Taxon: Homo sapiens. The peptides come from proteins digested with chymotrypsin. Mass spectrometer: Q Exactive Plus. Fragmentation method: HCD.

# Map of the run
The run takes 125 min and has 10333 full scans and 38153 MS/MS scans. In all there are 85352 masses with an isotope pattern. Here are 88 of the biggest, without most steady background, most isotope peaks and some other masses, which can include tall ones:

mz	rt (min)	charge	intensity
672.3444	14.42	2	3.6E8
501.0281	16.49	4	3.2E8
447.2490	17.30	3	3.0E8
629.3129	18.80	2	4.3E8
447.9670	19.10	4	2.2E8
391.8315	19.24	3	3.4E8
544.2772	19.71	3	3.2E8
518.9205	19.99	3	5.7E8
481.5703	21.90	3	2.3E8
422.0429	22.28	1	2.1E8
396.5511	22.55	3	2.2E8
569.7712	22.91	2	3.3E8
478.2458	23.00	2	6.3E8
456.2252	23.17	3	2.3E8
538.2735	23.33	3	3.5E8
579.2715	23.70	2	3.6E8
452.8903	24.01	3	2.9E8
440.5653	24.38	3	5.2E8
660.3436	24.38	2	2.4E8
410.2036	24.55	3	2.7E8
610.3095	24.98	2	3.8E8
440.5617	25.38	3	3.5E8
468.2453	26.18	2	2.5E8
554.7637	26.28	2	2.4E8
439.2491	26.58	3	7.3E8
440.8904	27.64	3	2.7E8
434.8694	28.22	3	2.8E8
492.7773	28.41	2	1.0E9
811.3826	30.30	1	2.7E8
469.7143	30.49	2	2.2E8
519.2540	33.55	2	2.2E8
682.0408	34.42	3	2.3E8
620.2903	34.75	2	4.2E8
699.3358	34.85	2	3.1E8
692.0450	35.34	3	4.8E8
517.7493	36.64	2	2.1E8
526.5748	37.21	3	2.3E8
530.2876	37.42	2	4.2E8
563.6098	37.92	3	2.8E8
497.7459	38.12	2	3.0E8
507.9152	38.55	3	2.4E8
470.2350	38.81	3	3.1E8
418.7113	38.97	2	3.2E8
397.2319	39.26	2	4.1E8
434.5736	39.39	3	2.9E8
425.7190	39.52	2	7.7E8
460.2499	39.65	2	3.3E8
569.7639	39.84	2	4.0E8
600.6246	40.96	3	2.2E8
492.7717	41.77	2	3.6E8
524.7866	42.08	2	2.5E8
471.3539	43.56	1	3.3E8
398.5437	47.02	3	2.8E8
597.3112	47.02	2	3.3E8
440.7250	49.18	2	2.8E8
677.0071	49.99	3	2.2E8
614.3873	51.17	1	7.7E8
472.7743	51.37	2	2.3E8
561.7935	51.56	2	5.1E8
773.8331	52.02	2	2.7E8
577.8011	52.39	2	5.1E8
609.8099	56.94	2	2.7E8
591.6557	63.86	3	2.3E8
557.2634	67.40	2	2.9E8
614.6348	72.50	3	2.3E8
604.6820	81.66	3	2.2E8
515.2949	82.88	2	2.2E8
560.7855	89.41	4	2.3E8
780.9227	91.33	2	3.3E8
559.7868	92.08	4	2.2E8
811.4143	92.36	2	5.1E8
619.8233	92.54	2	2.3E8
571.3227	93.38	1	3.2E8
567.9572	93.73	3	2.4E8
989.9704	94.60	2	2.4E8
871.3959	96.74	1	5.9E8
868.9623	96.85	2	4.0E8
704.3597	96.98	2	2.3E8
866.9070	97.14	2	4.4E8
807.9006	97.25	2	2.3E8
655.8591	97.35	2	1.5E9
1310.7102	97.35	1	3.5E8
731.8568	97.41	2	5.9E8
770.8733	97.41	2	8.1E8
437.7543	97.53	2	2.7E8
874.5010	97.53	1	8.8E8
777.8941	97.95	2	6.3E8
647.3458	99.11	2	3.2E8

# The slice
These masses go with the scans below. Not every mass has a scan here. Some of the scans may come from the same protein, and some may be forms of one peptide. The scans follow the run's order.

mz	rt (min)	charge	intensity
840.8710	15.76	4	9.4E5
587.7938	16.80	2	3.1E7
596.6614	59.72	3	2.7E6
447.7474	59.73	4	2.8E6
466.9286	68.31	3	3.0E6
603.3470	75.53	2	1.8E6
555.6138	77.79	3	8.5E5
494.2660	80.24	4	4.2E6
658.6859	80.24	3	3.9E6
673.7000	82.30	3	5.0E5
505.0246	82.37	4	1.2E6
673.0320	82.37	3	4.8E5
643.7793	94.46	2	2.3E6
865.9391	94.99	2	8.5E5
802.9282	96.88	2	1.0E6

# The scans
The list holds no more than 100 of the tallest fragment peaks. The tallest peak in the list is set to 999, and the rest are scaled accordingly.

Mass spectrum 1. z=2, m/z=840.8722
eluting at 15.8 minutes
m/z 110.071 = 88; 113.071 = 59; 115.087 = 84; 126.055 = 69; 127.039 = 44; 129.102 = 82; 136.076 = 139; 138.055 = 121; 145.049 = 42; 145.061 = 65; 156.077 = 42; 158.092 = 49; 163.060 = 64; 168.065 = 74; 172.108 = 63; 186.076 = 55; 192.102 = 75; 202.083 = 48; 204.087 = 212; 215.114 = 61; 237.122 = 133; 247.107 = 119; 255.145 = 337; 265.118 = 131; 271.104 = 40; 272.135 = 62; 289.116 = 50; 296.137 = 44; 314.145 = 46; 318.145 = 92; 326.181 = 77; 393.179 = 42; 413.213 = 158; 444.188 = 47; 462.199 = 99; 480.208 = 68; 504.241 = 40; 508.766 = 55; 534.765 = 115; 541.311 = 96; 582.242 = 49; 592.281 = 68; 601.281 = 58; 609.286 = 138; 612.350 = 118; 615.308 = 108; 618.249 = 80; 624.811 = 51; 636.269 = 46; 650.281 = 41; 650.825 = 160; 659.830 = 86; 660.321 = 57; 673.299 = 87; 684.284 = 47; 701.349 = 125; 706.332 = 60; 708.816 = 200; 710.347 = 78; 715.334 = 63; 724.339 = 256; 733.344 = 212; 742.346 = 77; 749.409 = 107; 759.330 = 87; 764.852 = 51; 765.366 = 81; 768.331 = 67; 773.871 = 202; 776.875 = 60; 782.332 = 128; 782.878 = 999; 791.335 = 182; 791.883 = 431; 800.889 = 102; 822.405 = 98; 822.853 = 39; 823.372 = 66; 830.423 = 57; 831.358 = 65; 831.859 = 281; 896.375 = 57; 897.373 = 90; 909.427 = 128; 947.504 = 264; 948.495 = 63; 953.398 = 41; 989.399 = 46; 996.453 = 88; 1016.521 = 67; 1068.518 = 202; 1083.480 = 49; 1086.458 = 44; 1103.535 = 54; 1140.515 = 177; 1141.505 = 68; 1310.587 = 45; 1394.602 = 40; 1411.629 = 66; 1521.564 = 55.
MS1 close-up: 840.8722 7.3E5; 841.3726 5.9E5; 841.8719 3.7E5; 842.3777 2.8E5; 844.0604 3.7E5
Candidate sequences:
* YTAGSSS[Phospho]PTHAKSAHV: 0.98
Ions assigned: 110.071 -> Imm-H | 136.076 -> Imm-Y | 237.122 -> a2 | 247.107 -> b2-H2O | 255.145 -> y2 | 265.118 -> b2 | 296.137 -> SAH internal | 318.145 -> b3-H2O | 326.181 -> y3 | 393.179 -> b4 | 413.213 -> y4 | 462.199 -> b5-H2O | 480.208 -> b5 | 508.766 -> y10-H3PO4++ | 541.311 -> y5 | 612.350 -> y6 | 659.830 -> y14-H3PO4++ | 673.299 -> y13++ | 708.816 -> y14++ | 710.347 -> y15-H3PO4++ | 733.344 -> b15-H3PO4++ | 749.409 -> y7 | 782.332 -> b15++ | 791.883 -> parent-H3PO4++ | 831.859 -> parent-H2O++ | 947.504 -> y9 | 1016.521 -> y10-H3PO4

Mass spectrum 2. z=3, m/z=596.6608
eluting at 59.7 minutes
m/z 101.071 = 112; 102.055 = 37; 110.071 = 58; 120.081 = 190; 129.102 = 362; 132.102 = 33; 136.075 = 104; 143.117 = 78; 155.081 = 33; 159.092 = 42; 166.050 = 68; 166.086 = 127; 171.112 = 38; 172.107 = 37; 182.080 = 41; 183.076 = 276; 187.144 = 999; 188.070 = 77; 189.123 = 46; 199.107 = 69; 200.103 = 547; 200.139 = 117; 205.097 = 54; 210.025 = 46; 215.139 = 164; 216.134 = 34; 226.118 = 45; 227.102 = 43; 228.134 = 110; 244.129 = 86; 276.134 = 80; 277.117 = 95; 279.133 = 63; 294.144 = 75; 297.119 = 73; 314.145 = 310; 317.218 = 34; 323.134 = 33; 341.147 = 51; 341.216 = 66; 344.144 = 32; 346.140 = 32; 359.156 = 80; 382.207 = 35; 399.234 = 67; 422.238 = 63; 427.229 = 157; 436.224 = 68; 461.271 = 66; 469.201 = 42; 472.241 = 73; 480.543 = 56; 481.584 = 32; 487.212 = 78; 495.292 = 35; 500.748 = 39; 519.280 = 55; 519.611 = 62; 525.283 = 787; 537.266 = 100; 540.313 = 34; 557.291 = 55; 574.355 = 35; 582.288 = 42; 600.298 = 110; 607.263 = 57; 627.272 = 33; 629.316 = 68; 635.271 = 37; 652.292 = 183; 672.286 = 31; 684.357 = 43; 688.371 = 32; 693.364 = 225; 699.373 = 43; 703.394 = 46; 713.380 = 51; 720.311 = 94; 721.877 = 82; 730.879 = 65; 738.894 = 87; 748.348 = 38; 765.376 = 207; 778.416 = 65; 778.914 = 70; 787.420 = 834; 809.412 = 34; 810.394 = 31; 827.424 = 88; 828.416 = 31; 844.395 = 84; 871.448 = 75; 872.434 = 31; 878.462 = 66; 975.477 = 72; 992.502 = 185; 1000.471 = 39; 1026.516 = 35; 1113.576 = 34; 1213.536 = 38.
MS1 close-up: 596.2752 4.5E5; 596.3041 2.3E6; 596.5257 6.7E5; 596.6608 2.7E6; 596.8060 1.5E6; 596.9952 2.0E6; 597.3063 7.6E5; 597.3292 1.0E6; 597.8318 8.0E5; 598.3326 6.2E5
Candidate sequences:
* TIPTC[Carbamidomethyl]RKLDELGSKGL: 0.99
Ions assigned: 102.055 -> Imm-E | 132.102 -> y1 | 171.112 -> y2-H2O | 187.144 -> a2 | 189.123 -> y2 | 215.139 -> b2 | 317.218 -> y3 | 461.271 -> y5 | 525.283 -> y14+++ | 574.355 -> y6 | 684.357 -> b12-NH3++ | 688.371 -> y12++ | 703.394 -> y7 | 738.894 -> y13++ | 778.416 -> y14-H2O++ | 778.914 -> y14-NH3++ | 787.420 -> y14++

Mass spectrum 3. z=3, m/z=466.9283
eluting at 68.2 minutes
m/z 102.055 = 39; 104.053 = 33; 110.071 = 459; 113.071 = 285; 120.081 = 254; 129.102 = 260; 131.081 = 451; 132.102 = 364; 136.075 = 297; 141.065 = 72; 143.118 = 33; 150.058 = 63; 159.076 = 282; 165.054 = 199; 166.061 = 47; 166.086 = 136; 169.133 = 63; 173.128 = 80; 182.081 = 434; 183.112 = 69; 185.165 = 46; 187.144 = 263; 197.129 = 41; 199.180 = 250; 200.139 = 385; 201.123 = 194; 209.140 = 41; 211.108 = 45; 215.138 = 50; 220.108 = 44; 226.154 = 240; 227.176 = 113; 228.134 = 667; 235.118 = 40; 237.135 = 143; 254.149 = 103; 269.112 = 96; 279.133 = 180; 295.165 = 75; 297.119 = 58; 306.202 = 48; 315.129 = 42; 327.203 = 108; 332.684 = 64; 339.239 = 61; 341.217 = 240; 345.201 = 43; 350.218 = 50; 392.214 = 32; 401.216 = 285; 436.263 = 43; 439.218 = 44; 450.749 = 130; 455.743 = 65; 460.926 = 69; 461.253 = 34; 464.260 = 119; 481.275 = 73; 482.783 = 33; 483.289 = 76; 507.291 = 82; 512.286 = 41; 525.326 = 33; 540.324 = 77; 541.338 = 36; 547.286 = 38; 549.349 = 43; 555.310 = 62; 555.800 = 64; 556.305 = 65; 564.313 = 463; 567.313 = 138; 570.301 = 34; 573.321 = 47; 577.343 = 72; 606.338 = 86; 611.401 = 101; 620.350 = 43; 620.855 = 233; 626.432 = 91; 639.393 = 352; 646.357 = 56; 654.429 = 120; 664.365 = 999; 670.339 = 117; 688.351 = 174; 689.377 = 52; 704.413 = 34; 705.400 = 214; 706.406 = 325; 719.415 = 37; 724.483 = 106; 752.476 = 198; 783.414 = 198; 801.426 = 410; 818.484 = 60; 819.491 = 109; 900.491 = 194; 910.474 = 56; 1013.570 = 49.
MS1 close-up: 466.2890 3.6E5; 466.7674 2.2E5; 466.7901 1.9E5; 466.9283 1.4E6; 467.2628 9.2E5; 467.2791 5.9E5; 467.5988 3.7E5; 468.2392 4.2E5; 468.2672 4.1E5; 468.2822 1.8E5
Candidate sequences:
* GTINIVHPKLGSY: 0.99
Ions assigned: 110.071 -> Imm-H | 131.081 -> a2 | 136.075 -> Imm-Y | 141.065 -> b2-H2O | 159.076 -> b2 | 182.081 -> y1 | 187.144 -> TI-CO internal | 197.129 -> TI-H2O internal | 200.139 -> IN-CO internal | 209.140 -> VH-CO internal | 215.138 -> TI internal | 226.154 -> PK internal | 228.134 -> IN internal | 235.118 -> HP internal | 237.135 -> VH internal | 254.149 -> b3-H2O | 269.112 -> y2 | 327.203 -> NIV internal | 332.684 -> y6++ | 339.239 -> PKL internal | 341.217 -> INI internal | 350.218 -> IVH internal | 392.214 -> y7-H2O++ | 401.216 -> y7++ | 439.218 -> y4 | 450.749 -> y8++ | 460.926 -> parent-H2O+++ | 461.253 -> parent-NH3+++ | 464.260 -> NIVH internal | 481.275 -> b5-H2O | 483.289 -> PKLGS internal | 507.291 -> y9++ | 555.310 -> y10-H2O++ | 555.800 -> y10-NH3++ | 556.305 -> y10-NH3++ isotope | 564.313 -> y10++ | 567.313 -> y5 | 620.855 -> y11++ | 646.357 -> y6-H2O | 664.365 -> y6 | 783.414 -> y7-H2O | 801.426 -> y7 | 900.491 -> y8 | 1013.570 -> y9

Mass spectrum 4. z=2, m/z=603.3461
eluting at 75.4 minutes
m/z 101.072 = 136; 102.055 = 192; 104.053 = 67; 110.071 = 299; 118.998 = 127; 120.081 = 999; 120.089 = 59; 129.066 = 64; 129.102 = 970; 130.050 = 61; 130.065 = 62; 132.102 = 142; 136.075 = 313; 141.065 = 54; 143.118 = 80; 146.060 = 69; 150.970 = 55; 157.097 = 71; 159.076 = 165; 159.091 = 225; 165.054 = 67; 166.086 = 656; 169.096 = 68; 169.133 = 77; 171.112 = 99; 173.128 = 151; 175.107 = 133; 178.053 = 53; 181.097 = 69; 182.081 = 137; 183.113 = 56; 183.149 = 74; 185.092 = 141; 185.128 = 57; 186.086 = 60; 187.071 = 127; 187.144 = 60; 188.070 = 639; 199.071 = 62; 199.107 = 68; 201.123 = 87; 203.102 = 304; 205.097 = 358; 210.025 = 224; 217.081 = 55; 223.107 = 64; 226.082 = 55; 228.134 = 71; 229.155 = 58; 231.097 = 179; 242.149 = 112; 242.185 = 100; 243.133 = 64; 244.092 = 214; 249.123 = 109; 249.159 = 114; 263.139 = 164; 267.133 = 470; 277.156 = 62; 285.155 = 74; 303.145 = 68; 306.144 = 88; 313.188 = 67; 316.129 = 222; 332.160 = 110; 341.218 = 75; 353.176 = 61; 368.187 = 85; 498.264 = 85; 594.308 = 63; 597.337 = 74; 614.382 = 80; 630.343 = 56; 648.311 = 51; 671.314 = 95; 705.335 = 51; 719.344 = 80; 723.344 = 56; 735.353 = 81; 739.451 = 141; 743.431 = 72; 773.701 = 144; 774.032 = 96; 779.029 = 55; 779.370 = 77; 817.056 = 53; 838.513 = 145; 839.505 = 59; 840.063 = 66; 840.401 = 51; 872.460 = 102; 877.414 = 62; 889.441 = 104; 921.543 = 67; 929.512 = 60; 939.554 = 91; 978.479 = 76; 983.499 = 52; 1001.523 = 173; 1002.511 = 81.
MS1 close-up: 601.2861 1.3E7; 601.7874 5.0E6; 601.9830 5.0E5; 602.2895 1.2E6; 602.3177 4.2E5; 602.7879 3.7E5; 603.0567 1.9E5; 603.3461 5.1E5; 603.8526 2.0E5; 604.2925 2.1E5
Candidate sequences:
* LKALQNAVTTF: 0.85
Ions assigned: 101.072 -> Imm-Q | 120.081 -> Imm-F | 166.086 -> y1 | 242.185 -> b2 | 249.123 -> y2-H2O | 267.133 -> y2 | 285.155 -> NAV internal | 313.188 -> ALQ internal | 739.451 -> b7 | 838.513 -> b8 | 921.543 -> b9-H2O | 939.554 -> b9

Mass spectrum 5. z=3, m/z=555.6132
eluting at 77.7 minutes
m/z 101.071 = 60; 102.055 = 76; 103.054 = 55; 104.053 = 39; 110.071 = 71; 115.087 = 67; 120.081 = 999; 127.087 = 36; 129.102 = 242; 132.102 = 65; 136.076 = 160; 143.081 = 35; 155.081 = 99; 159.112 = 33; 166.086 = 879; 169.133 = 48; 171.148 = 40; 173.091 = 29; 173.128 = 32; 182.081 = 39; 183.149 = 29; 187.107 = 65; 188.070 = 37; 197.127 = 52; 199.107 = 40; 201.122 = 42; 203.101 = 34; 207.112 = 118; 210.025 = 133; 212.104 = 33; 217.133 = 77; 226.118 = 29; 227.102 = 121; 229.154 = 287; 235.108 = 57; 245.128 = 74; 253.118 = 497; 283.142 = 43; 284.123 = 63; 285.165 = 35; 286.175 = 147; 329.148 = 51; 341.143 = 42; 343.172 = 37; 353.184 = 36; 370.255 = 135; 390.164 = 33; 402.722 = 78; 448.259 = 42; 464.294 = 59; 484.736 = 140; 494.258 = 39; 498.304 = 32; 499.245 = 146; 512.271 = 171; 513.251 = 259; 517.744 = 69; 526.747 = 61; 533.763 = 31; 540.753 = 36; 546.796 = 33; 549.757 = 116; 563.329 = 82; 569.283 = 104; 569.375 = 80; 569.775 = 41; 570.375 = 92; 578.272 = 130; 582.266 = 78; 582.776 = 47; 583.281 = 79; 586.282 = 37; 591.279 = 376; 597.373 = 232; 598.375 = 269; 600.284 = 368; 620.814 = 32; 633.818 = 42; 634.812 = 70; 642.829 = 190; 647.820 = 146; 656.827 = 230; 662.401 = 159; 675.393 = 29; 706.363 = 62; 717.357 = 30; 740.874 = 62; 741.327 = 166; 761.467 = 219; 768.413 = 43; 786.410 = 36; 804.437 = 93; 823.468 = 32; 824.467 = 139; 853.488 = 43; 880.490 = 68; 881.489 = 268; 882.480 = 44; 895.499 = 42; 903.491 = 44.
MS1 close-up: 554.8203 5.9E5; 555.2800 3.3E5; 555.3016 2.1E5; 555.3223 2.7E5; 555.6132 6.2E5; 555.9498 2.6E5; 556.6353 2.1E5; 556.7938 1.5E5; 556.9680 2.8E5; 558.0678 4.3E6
Candidate sequences:
* FPVC[Carbamidomethyl]AHRETTIVSF with an M+1 precursor: 0.99
Ions assigned: 102.055 -> Imm-E | 110.071 -> Imm-H | 120.081 -> Imm-F | 166.086 -> y1 | 217.133 -> a2 | 235.108 -> y2-H2O | 245.128 -> b2 | 253.118 -> y2 | 540.753 -> b9-H2O++ | 549.757 -> b9++ | 591.279 -> b10-H2O++ | 600.284 -> b10++ | 647.820 -> b11-H2O++ | 656.827 -> b11++ | 706.363 -> b12++ | 740.874 -> b13-H2O++

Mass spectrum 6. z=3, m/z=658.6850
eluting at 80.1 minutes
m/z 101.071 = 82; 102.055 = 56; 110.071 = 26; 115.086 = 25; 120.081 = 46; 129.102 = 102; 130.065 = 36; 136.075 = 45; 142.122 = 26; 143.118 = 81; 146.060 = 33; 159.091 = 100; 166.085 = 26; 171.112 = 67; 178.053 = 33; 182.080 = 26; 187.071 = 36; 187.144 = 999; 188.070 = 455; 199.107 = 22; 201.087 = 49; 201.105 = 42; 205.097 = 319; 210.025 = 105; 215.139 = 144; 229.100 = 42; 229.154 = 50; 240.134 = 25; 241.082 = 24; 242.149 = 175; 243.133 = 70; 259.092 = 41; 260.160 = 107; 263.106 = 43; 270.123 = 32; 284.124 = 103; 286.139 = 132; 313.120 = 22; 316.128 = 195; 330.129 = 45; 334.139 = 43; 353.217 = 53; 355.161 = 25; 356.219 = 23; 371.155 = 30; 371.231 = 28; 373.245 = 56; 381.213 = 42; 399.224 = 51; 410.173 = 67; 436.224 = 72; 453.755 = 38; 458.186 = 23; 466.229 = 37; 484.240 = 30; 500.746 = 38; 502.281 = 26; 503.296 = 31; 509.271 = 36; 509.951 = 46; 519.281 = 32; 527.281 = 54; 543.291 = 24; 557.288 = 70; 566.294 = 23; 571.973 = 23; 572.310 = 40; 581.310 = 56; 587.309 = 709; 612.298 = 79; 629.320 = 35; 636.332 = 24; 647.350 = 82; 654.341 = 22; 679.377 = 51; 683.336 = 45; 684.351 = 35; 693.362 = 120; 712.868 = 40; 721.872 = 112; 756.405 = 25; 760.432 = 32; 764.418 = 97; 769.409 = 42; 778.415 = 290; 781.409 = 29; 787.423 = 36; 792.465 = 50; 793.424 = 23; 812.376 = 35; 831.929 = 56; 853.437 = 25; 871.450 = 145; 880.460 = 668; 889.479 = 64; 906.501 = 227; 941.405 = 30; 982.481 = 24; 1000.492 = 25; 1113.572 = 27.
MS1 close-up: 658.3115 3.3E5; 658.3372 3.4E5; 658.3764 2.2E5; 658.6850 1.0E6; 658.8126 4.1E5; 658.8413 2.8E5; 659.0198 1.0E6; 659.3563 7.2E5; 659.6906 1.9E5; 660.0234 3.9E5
Against scan 2, this peptide measures about 186.07 Da heavier. Recurring here: that scan's b2. Shifted by that mass, divided by the ion's charge: scan 2's y3 to 503.296 (y4 here), y5 to 647.350 (y6 here), y6 to 760.432 (y7 here), y7 to 889.479 (y8 here), y12++ to 781.409 (y13++ here).
Candidate sequences:
* TIPTC[Carbamidomethyl]RKLDELGSKGLW: 0.99
Ions assigned: 102.055 -> Imm-E | 159.091 -> Imm-W | 187.144 -> a2 | 205.097 -> y1 | 215.139 -> b2 | 503.296 -> y4 | 543.291 -> b9++ | 587.309 -> y15+++ | 647.350 -> y6 | 684.351 -> b12-NH3++ | 760.432 -> y7 | 781.409 -> y13++ | 831.929 -> y14++ | 880.460 -> y15++ | 889.479 -> y8

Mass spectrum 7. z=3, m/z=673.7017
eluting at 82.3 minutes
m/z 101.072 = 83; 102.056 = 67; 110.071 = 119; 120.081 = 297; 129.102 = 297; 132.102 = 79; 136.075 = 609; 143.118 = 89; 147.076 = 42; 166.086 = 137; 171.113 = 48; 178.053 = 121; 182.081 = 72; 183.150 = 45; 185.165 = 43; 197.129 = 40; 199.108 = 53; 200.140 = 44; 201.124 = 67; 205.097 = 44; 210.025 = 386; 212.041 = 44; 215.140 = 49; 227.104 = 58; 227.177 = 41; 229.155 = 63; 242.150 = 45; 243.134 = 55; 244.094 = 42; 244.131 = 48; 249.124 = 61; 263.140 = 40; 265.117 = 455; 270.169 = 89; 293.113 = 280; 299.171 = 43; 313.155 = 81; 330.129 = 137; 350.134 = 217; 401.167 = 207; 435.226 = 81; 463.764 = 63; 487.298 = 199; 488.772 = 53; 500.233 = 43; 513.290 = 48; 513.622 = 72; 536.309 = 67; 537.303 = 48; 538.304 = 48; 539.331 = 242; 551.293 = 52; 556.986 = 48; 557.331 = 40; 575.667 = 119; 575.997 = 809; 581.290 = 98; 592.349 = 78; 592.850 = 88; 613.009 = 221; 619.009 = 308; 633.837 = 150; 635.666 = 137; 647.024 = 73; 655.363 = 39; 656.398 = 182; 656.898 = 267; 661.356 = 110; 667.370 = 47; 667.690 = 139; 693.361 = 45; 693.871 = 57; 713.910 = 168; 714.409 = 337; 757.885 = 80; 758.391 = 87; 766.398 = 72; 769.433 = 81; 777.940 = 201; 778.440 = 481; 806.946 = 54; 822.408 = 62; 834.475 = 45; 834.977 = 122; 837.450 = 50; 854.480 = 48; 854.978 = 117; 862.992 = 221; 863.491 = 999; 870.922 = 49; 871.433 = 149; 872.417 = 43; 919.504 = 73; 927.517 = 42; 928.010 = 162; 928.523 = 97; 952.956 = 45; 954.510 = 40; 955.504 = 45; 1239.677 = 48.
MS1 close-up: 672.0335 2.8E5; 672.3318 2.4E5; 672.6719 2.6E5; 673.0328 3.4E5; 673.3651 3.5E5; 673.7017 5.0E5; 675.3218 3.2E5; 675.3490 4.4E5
Candidate sequences:
* YEGLQDKLAQIRDARGAL with an M+2 precursor: 0.98
Ions assigned: 101.072 -> Imm-Q | 102.056 -> Imm-E | 132.102 -> y1 | 136.075 -> Imm-Y | 242.150 -> y3-H2O | 265.117 -> a2 | 293.113 -> b2 | 299.171 -> GLQ internal | 350.134 -> b3 | 487.298 -> y5 | 575.667 -> y16+++ | 575.997 -> y16+++ isotope | 592.349 -> y11++ | 592.850 -> y11++ isotope | 656.398 -> y12++ | 656.898 -> y12++ isotope | 713.910 -> y13++ | 714.409 -> y13++ isotope | 769.433 -> y14-NH3++ | 777.940 -> y14++ | 778.440 -> y14++ isotope | 834.475 -> y15++ | 834.977 -> y15++ isotope | 854.480 -> y8-NH3 | 862.992 -> y16++ | 863.491 -> y16++ isotope | 927.517 -> y17++ | 928.010 -> y17++ isotope

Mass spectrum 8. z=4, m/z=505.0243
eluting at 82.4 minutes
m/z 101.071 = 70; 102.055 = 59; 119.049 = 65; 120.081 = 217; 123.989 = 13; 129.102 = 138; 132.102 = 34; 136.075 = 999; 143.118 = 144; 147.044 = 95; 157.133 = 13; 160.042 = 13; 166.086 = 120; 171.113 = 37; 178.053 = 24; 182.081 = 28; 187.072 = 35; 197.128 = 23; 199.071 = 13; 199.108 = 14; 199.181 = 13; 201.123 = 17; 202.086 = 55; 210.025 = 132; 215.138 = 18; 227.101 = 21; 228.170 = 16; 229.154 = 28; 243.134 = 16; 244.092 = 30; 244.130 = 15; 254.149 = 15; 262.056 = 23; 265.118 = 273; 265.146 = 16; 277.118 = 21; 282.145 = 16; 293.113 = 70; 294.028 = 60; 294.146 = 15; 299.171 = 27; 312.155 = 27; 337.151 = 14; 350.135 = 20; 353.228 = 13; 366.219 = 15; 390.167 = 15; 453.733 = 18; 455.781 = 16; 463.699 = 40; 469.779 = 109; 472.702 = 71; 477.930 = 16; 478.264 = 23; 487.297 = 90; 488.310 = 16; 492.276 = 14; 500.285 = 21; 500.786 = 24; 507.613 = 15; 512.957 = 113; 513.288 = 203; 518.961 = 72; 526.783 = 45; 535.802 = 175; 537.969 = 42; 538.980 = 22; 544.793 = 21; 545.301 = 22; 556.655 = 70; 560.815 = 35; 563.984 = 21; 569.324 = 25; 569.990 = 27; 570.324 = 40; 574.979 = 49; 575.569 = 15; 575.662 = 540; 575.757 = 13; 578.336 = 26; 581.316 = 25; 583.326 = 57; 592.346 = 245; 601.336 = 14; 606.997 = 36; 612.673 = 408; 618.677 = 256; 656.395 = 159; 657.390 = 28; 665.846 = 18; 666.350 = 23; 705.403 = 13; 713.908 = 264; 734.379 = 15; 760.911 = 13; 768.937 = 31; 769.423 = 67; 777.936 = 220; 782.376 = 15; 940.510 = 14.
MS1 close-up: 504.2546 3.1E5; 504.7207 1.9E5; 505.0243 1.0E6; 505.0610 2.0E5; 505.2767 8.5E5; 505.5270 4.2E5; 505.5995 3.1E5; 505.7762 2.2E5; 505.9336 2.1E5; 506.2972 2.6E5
Candidate sequences:
* YEGLQDKLAQIRDARGAL: 0.99
Ions assigned: 101.071 -> Imm-Q | 102.055 -> Imm-E | 132.102 -> y1 | 136.075 -> Imm-Y | 143.118 -> GL-CO internal | 171.113 -> GL internal | 187.072 -> EG internal | 244.092 -> QD internal | 244.130 -> DK internal | 265.118 -> a2 | 293.113 -> b2 | 299.171 -> GLQ internal | 350.135 -> b3 | 487.297 -> y5 | 500.285 -> y9++ | 500.786 -> y9++ isotope | 518.961 -> y14+++ | 535.802 -> y10++ | 556.655 -> y15+++ | 575.662 -> y16+++ | 592.346 -> y11++ | 618.677 -> y17+++ | 656.395 -> y12++ | 713.908 -> y13++ | 768.937 -> y14-H2O++ | 769.423 -> y14-NH3++ | 777.936 -> y14++

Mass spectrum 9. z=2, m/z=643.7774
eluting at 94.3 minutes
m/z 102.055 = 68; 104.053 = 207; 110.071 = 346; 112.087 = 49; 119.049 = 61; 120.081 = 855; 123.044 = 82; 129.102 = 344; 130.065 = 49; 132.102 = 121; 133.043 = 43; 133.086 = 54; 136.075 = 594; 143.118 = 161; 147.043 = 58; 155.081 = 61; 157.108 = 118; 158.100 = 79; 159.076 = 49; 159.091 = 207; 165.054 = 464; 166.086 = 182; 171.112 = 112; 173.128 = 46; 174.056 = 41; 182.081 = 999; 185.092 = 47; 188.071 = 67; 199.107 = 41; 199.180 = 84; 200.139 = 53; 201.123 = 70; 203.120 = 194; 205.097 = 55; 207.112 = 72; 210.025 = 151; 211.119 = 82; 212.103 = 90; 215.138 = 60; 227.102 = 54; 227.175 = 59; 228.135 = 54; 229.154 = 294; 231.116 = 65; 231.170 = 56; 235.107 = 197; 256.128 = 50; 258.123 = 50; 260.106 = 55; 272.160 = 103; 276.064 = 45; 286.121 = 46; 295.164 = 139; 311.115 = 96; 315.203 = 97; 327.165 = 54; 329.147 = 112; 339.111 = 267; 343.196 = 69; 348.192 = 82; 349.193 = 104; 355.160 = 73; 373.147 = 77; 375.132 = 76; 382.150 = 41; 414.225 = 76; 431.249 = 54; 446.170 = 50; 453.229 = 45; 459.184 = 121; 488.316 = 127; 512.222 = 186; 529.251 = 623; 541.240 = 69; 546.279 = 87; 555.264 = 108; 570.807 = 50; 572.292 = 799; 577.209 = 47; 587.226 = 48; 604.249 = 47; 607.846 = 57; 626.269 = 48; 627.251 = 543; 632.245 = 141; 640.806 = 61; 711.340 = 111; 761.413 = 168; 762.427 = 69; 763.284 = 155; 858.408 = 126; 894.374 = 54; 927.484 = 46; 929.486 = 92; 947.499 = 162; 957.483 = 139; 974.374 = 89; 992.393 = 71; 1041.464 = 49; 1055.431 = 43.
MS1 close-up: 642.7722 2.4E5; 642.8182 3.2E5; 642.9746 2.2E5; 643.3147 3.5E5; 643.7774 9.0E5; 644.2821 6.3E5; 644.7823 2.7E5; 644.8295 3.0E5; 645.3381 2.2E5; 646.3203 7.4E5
Candidate sequences:
* WADC[Carbamidomethyl]VMATGLY: 0.99
Ions assigned: 104.053 -> Imm-M | 133.043 -> Imm-C(cam) | 136.075 -> Imm-Y | 159.091 -> Imm-W | 182.081 -> y1 | 258.123 -> b2 | 272.160 -> TGL internal | 295.164 -> y2 | 343.196 -> ATGL internal | 373.147 -> b3 | 375.132 -> DC[Carbamidomethyl]V internal | 446.170 -> ADC[Carbamidomethyl]V internal | 453.229 -> y4 | 604.249 -> a5 | 632.245 -> b5 | 763.284 -> b6 | 974.374 -> b9-H2O | 992.393 -> b9

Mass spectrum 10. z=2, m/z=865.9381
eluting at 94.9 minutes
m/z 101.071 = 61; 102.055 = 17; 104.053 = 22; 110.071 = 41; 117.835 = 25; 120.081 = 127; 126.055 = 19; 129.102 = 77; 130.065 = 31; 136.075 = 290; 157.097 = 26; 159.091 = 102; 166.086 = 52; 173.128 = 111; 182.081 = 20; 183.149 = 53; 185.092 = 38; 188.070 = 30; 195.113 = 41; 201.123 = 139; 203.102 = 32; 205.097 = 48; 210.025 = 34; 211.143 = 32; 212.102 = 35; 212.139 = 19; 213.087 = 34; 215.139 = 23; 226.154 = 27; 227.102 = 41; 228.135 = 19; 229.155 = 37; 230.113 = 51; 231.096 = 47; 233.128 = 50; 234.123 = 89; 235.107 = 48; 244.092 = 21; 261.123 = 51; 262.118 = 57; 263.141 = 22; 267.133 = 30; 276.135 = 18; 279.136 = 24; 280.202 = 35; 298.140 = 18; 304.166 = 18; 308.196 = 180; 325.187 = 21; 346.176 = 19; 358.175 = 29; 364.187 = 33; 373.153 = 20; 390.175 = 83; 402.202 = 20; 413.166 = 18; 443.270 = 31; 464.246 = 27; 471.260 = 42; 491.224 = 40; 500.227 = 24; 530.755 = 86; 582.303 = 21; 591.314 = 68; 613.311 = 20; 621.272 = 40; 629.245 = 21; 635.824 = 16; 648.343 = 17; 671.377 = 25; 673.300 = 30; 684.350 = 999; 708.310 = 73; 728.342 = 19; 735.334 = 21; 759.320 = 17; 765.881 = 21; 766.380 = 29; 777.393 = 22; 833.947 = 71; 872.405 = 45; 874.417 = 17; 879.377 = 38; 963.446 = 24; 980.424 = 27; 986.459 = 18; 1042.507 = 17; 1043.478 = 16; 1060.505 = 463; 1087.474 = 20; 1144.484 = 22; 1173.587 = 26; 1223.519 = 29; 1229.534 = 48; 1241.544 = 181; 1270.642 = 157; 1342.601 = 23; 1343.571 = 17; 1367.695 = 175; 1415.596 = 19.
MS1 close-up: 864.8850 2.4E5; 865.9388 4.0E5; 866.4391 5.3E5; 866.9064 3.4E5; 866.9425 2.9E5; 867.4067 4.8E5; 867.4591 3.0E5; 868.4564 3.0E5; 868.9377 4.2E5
Candidate sequences:
* SIYPPIPGEESSLRW: 0.99
Ions assigned: 102.055 -> Imm-E | 136.075 -> Imm-Y | 159.091 -> Imm-W | 173.128 -> a2 | 183.149 -> PI-CO internal | 195.113 -> PP internal | 201.123 -> b2 | 205.097 -> y1 | 211.143 -> PI internal | 233.128 -> YP-CO internal | 261.123 -> YP internal | 308.196 -> PPI internal | 346.176 -> b3-H2O | 358.175 -> YPP internal | 364.187 -> b3 | 413.166 -> PGEE internal | 471.260 -> IYPP internal | 530.755 -> y9++ | 591.314 -> PPIPGE internal | 635.824 -> y11++ | 648.343 -> y5 | 671.377 -> b6 | 684.350 -> y12++ | 765.881 -> y13++ | 766.380 -> y13++ isotope | 777.393 -> y6 | 963.446 -> y8 | 1043.478 -> y9-NH3 | 1060.505 -> y9 | 1173.587 -> y10 | 1270.642 -> y11 | 1367.695 -> y12

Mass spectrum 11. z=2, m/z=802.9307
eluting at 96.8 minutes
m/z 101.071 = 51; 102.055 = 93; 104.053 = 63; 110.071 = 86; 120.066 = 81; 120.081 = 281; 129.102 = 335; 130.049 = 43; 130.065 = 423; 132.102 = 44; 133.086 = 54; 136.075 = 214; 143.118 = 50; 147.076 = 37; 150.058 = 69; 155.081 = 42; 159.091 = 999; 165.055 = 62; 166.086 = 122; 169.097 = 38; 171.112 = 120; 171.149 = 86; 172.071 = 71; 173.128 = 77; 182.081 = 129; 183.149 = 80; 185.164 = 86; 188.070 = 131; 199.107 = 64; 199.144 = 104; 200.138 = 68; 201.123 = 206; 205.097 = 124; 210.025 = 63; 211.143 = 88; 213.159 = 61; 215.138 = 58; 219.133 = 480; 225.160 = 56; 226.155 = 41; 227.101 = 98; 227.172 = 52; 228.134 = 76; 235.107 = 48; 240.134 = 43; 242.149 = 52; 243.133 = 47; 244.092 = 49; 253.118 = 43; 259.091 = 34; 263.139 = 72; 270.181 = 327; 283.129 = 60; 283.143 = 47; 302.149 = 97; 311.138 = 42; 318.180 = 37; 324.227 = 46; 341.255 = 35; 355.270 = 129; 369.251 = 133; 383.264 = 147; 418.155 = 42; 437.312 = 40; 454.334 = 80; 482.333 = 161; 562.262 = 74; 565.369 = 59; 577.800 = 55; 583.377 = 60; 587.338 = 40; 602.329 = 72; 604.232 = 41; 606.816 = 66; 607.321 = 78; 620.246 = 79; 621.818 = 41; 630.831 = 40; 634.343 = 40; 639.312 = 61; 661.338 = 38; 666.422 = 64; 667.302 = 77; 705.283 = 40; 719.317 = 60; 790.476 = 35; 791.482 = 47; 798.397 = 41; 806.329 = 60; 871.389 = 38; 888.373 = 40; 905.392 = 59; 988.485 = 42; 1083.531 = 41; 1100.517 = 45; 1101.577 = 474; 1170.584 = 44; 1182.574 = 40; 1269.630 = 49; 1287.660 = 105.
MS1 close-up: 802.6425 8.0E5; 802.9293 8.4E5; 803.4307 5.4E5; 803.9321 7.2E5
Candidate sequences:
* IGVIVTTSTNDWVVT: 0.99
Ions assigned: 102.055 -> y1-H2O | 120.066 -> y1 | 143.118 -> a2 | 159.091 -> Imm-W | 171.112 -> b2 | 201.123 -> y2-H2O | 219.133 -> y2 | 270.181 -> b3 | 355.270 -> a4 | 369.251 -> GVIV internal | 383.264 -> b4 | 418.155 -> STND internal | 482.333 -> b5 | 565.369 -> b6-H2O | 583.377 -> b6 | 666.422 -> b7-H2O | 1101.577 -> b11 | 1287.660 -> b12

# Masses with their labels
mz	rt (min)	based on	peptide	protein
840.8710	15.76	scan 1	YTAGSSS[Phospho]PTHAKSAHV	CLDN11
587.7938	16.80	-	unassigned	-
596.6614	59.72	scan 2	TIPTC[Carbamidomethyl]RKLDELGSKGL	CLDN11
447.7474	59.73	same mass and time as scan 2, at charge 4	TIPTC[Carbamidomethyl]RKLDELGSKGL	CLDN11
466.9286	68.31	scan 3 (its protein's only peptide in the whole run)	GTINIVHPKLGSY	PSAT1 (rests on one peptide)
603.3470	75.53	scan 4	LKALQNAVTTF	HGS
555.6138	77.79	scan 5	FPVC[Carbamidomethyl]AHRETTIVSF with an M+1 precursor	CLDN11
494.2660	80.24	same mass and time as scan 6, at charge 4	TIPTC[Carbamidomethyl]RKLDELGSKGLW	CLDN11
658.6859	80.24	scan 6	TIPTC[Carbamidomethyl]RKLDELGSKGLW	CLDN11
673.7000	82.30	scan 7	YEGLQDKLAQIRDARGAL with an M+2 precursor	HGS
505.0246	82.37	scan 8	YEGLQDKLAQIRDARGAL	HGS
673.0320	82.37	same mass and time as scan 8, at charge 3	YEGLQDKLAQIRDARGAL	HGS
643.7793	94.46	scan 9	WADC[Carbamidomethyl]VMATGLY	CLDN11
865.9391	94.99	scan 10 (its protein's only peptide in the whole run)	SIYPPIPGEESSLRW	MRPS11 (rests on one peptide)
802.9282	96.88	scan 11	IGVIVTTSTNDWVVT	CLDN11

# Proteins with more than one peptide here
- Scans 1, 2, 5, 6, 9 and 11: 6 peptides of Claudin-11 (CLDN11, O75508). These scans cover residues 19-33, 37-63, 141-154 and 192-207 of its 207 residues.
- Scans 4, 7 and 8: 2 peptides of Hepatocyte growth factor-regulated tyrosine kinase substrate (HGS, O14964). These scans cover residues 409-419 and 467-484 of its 777 residues.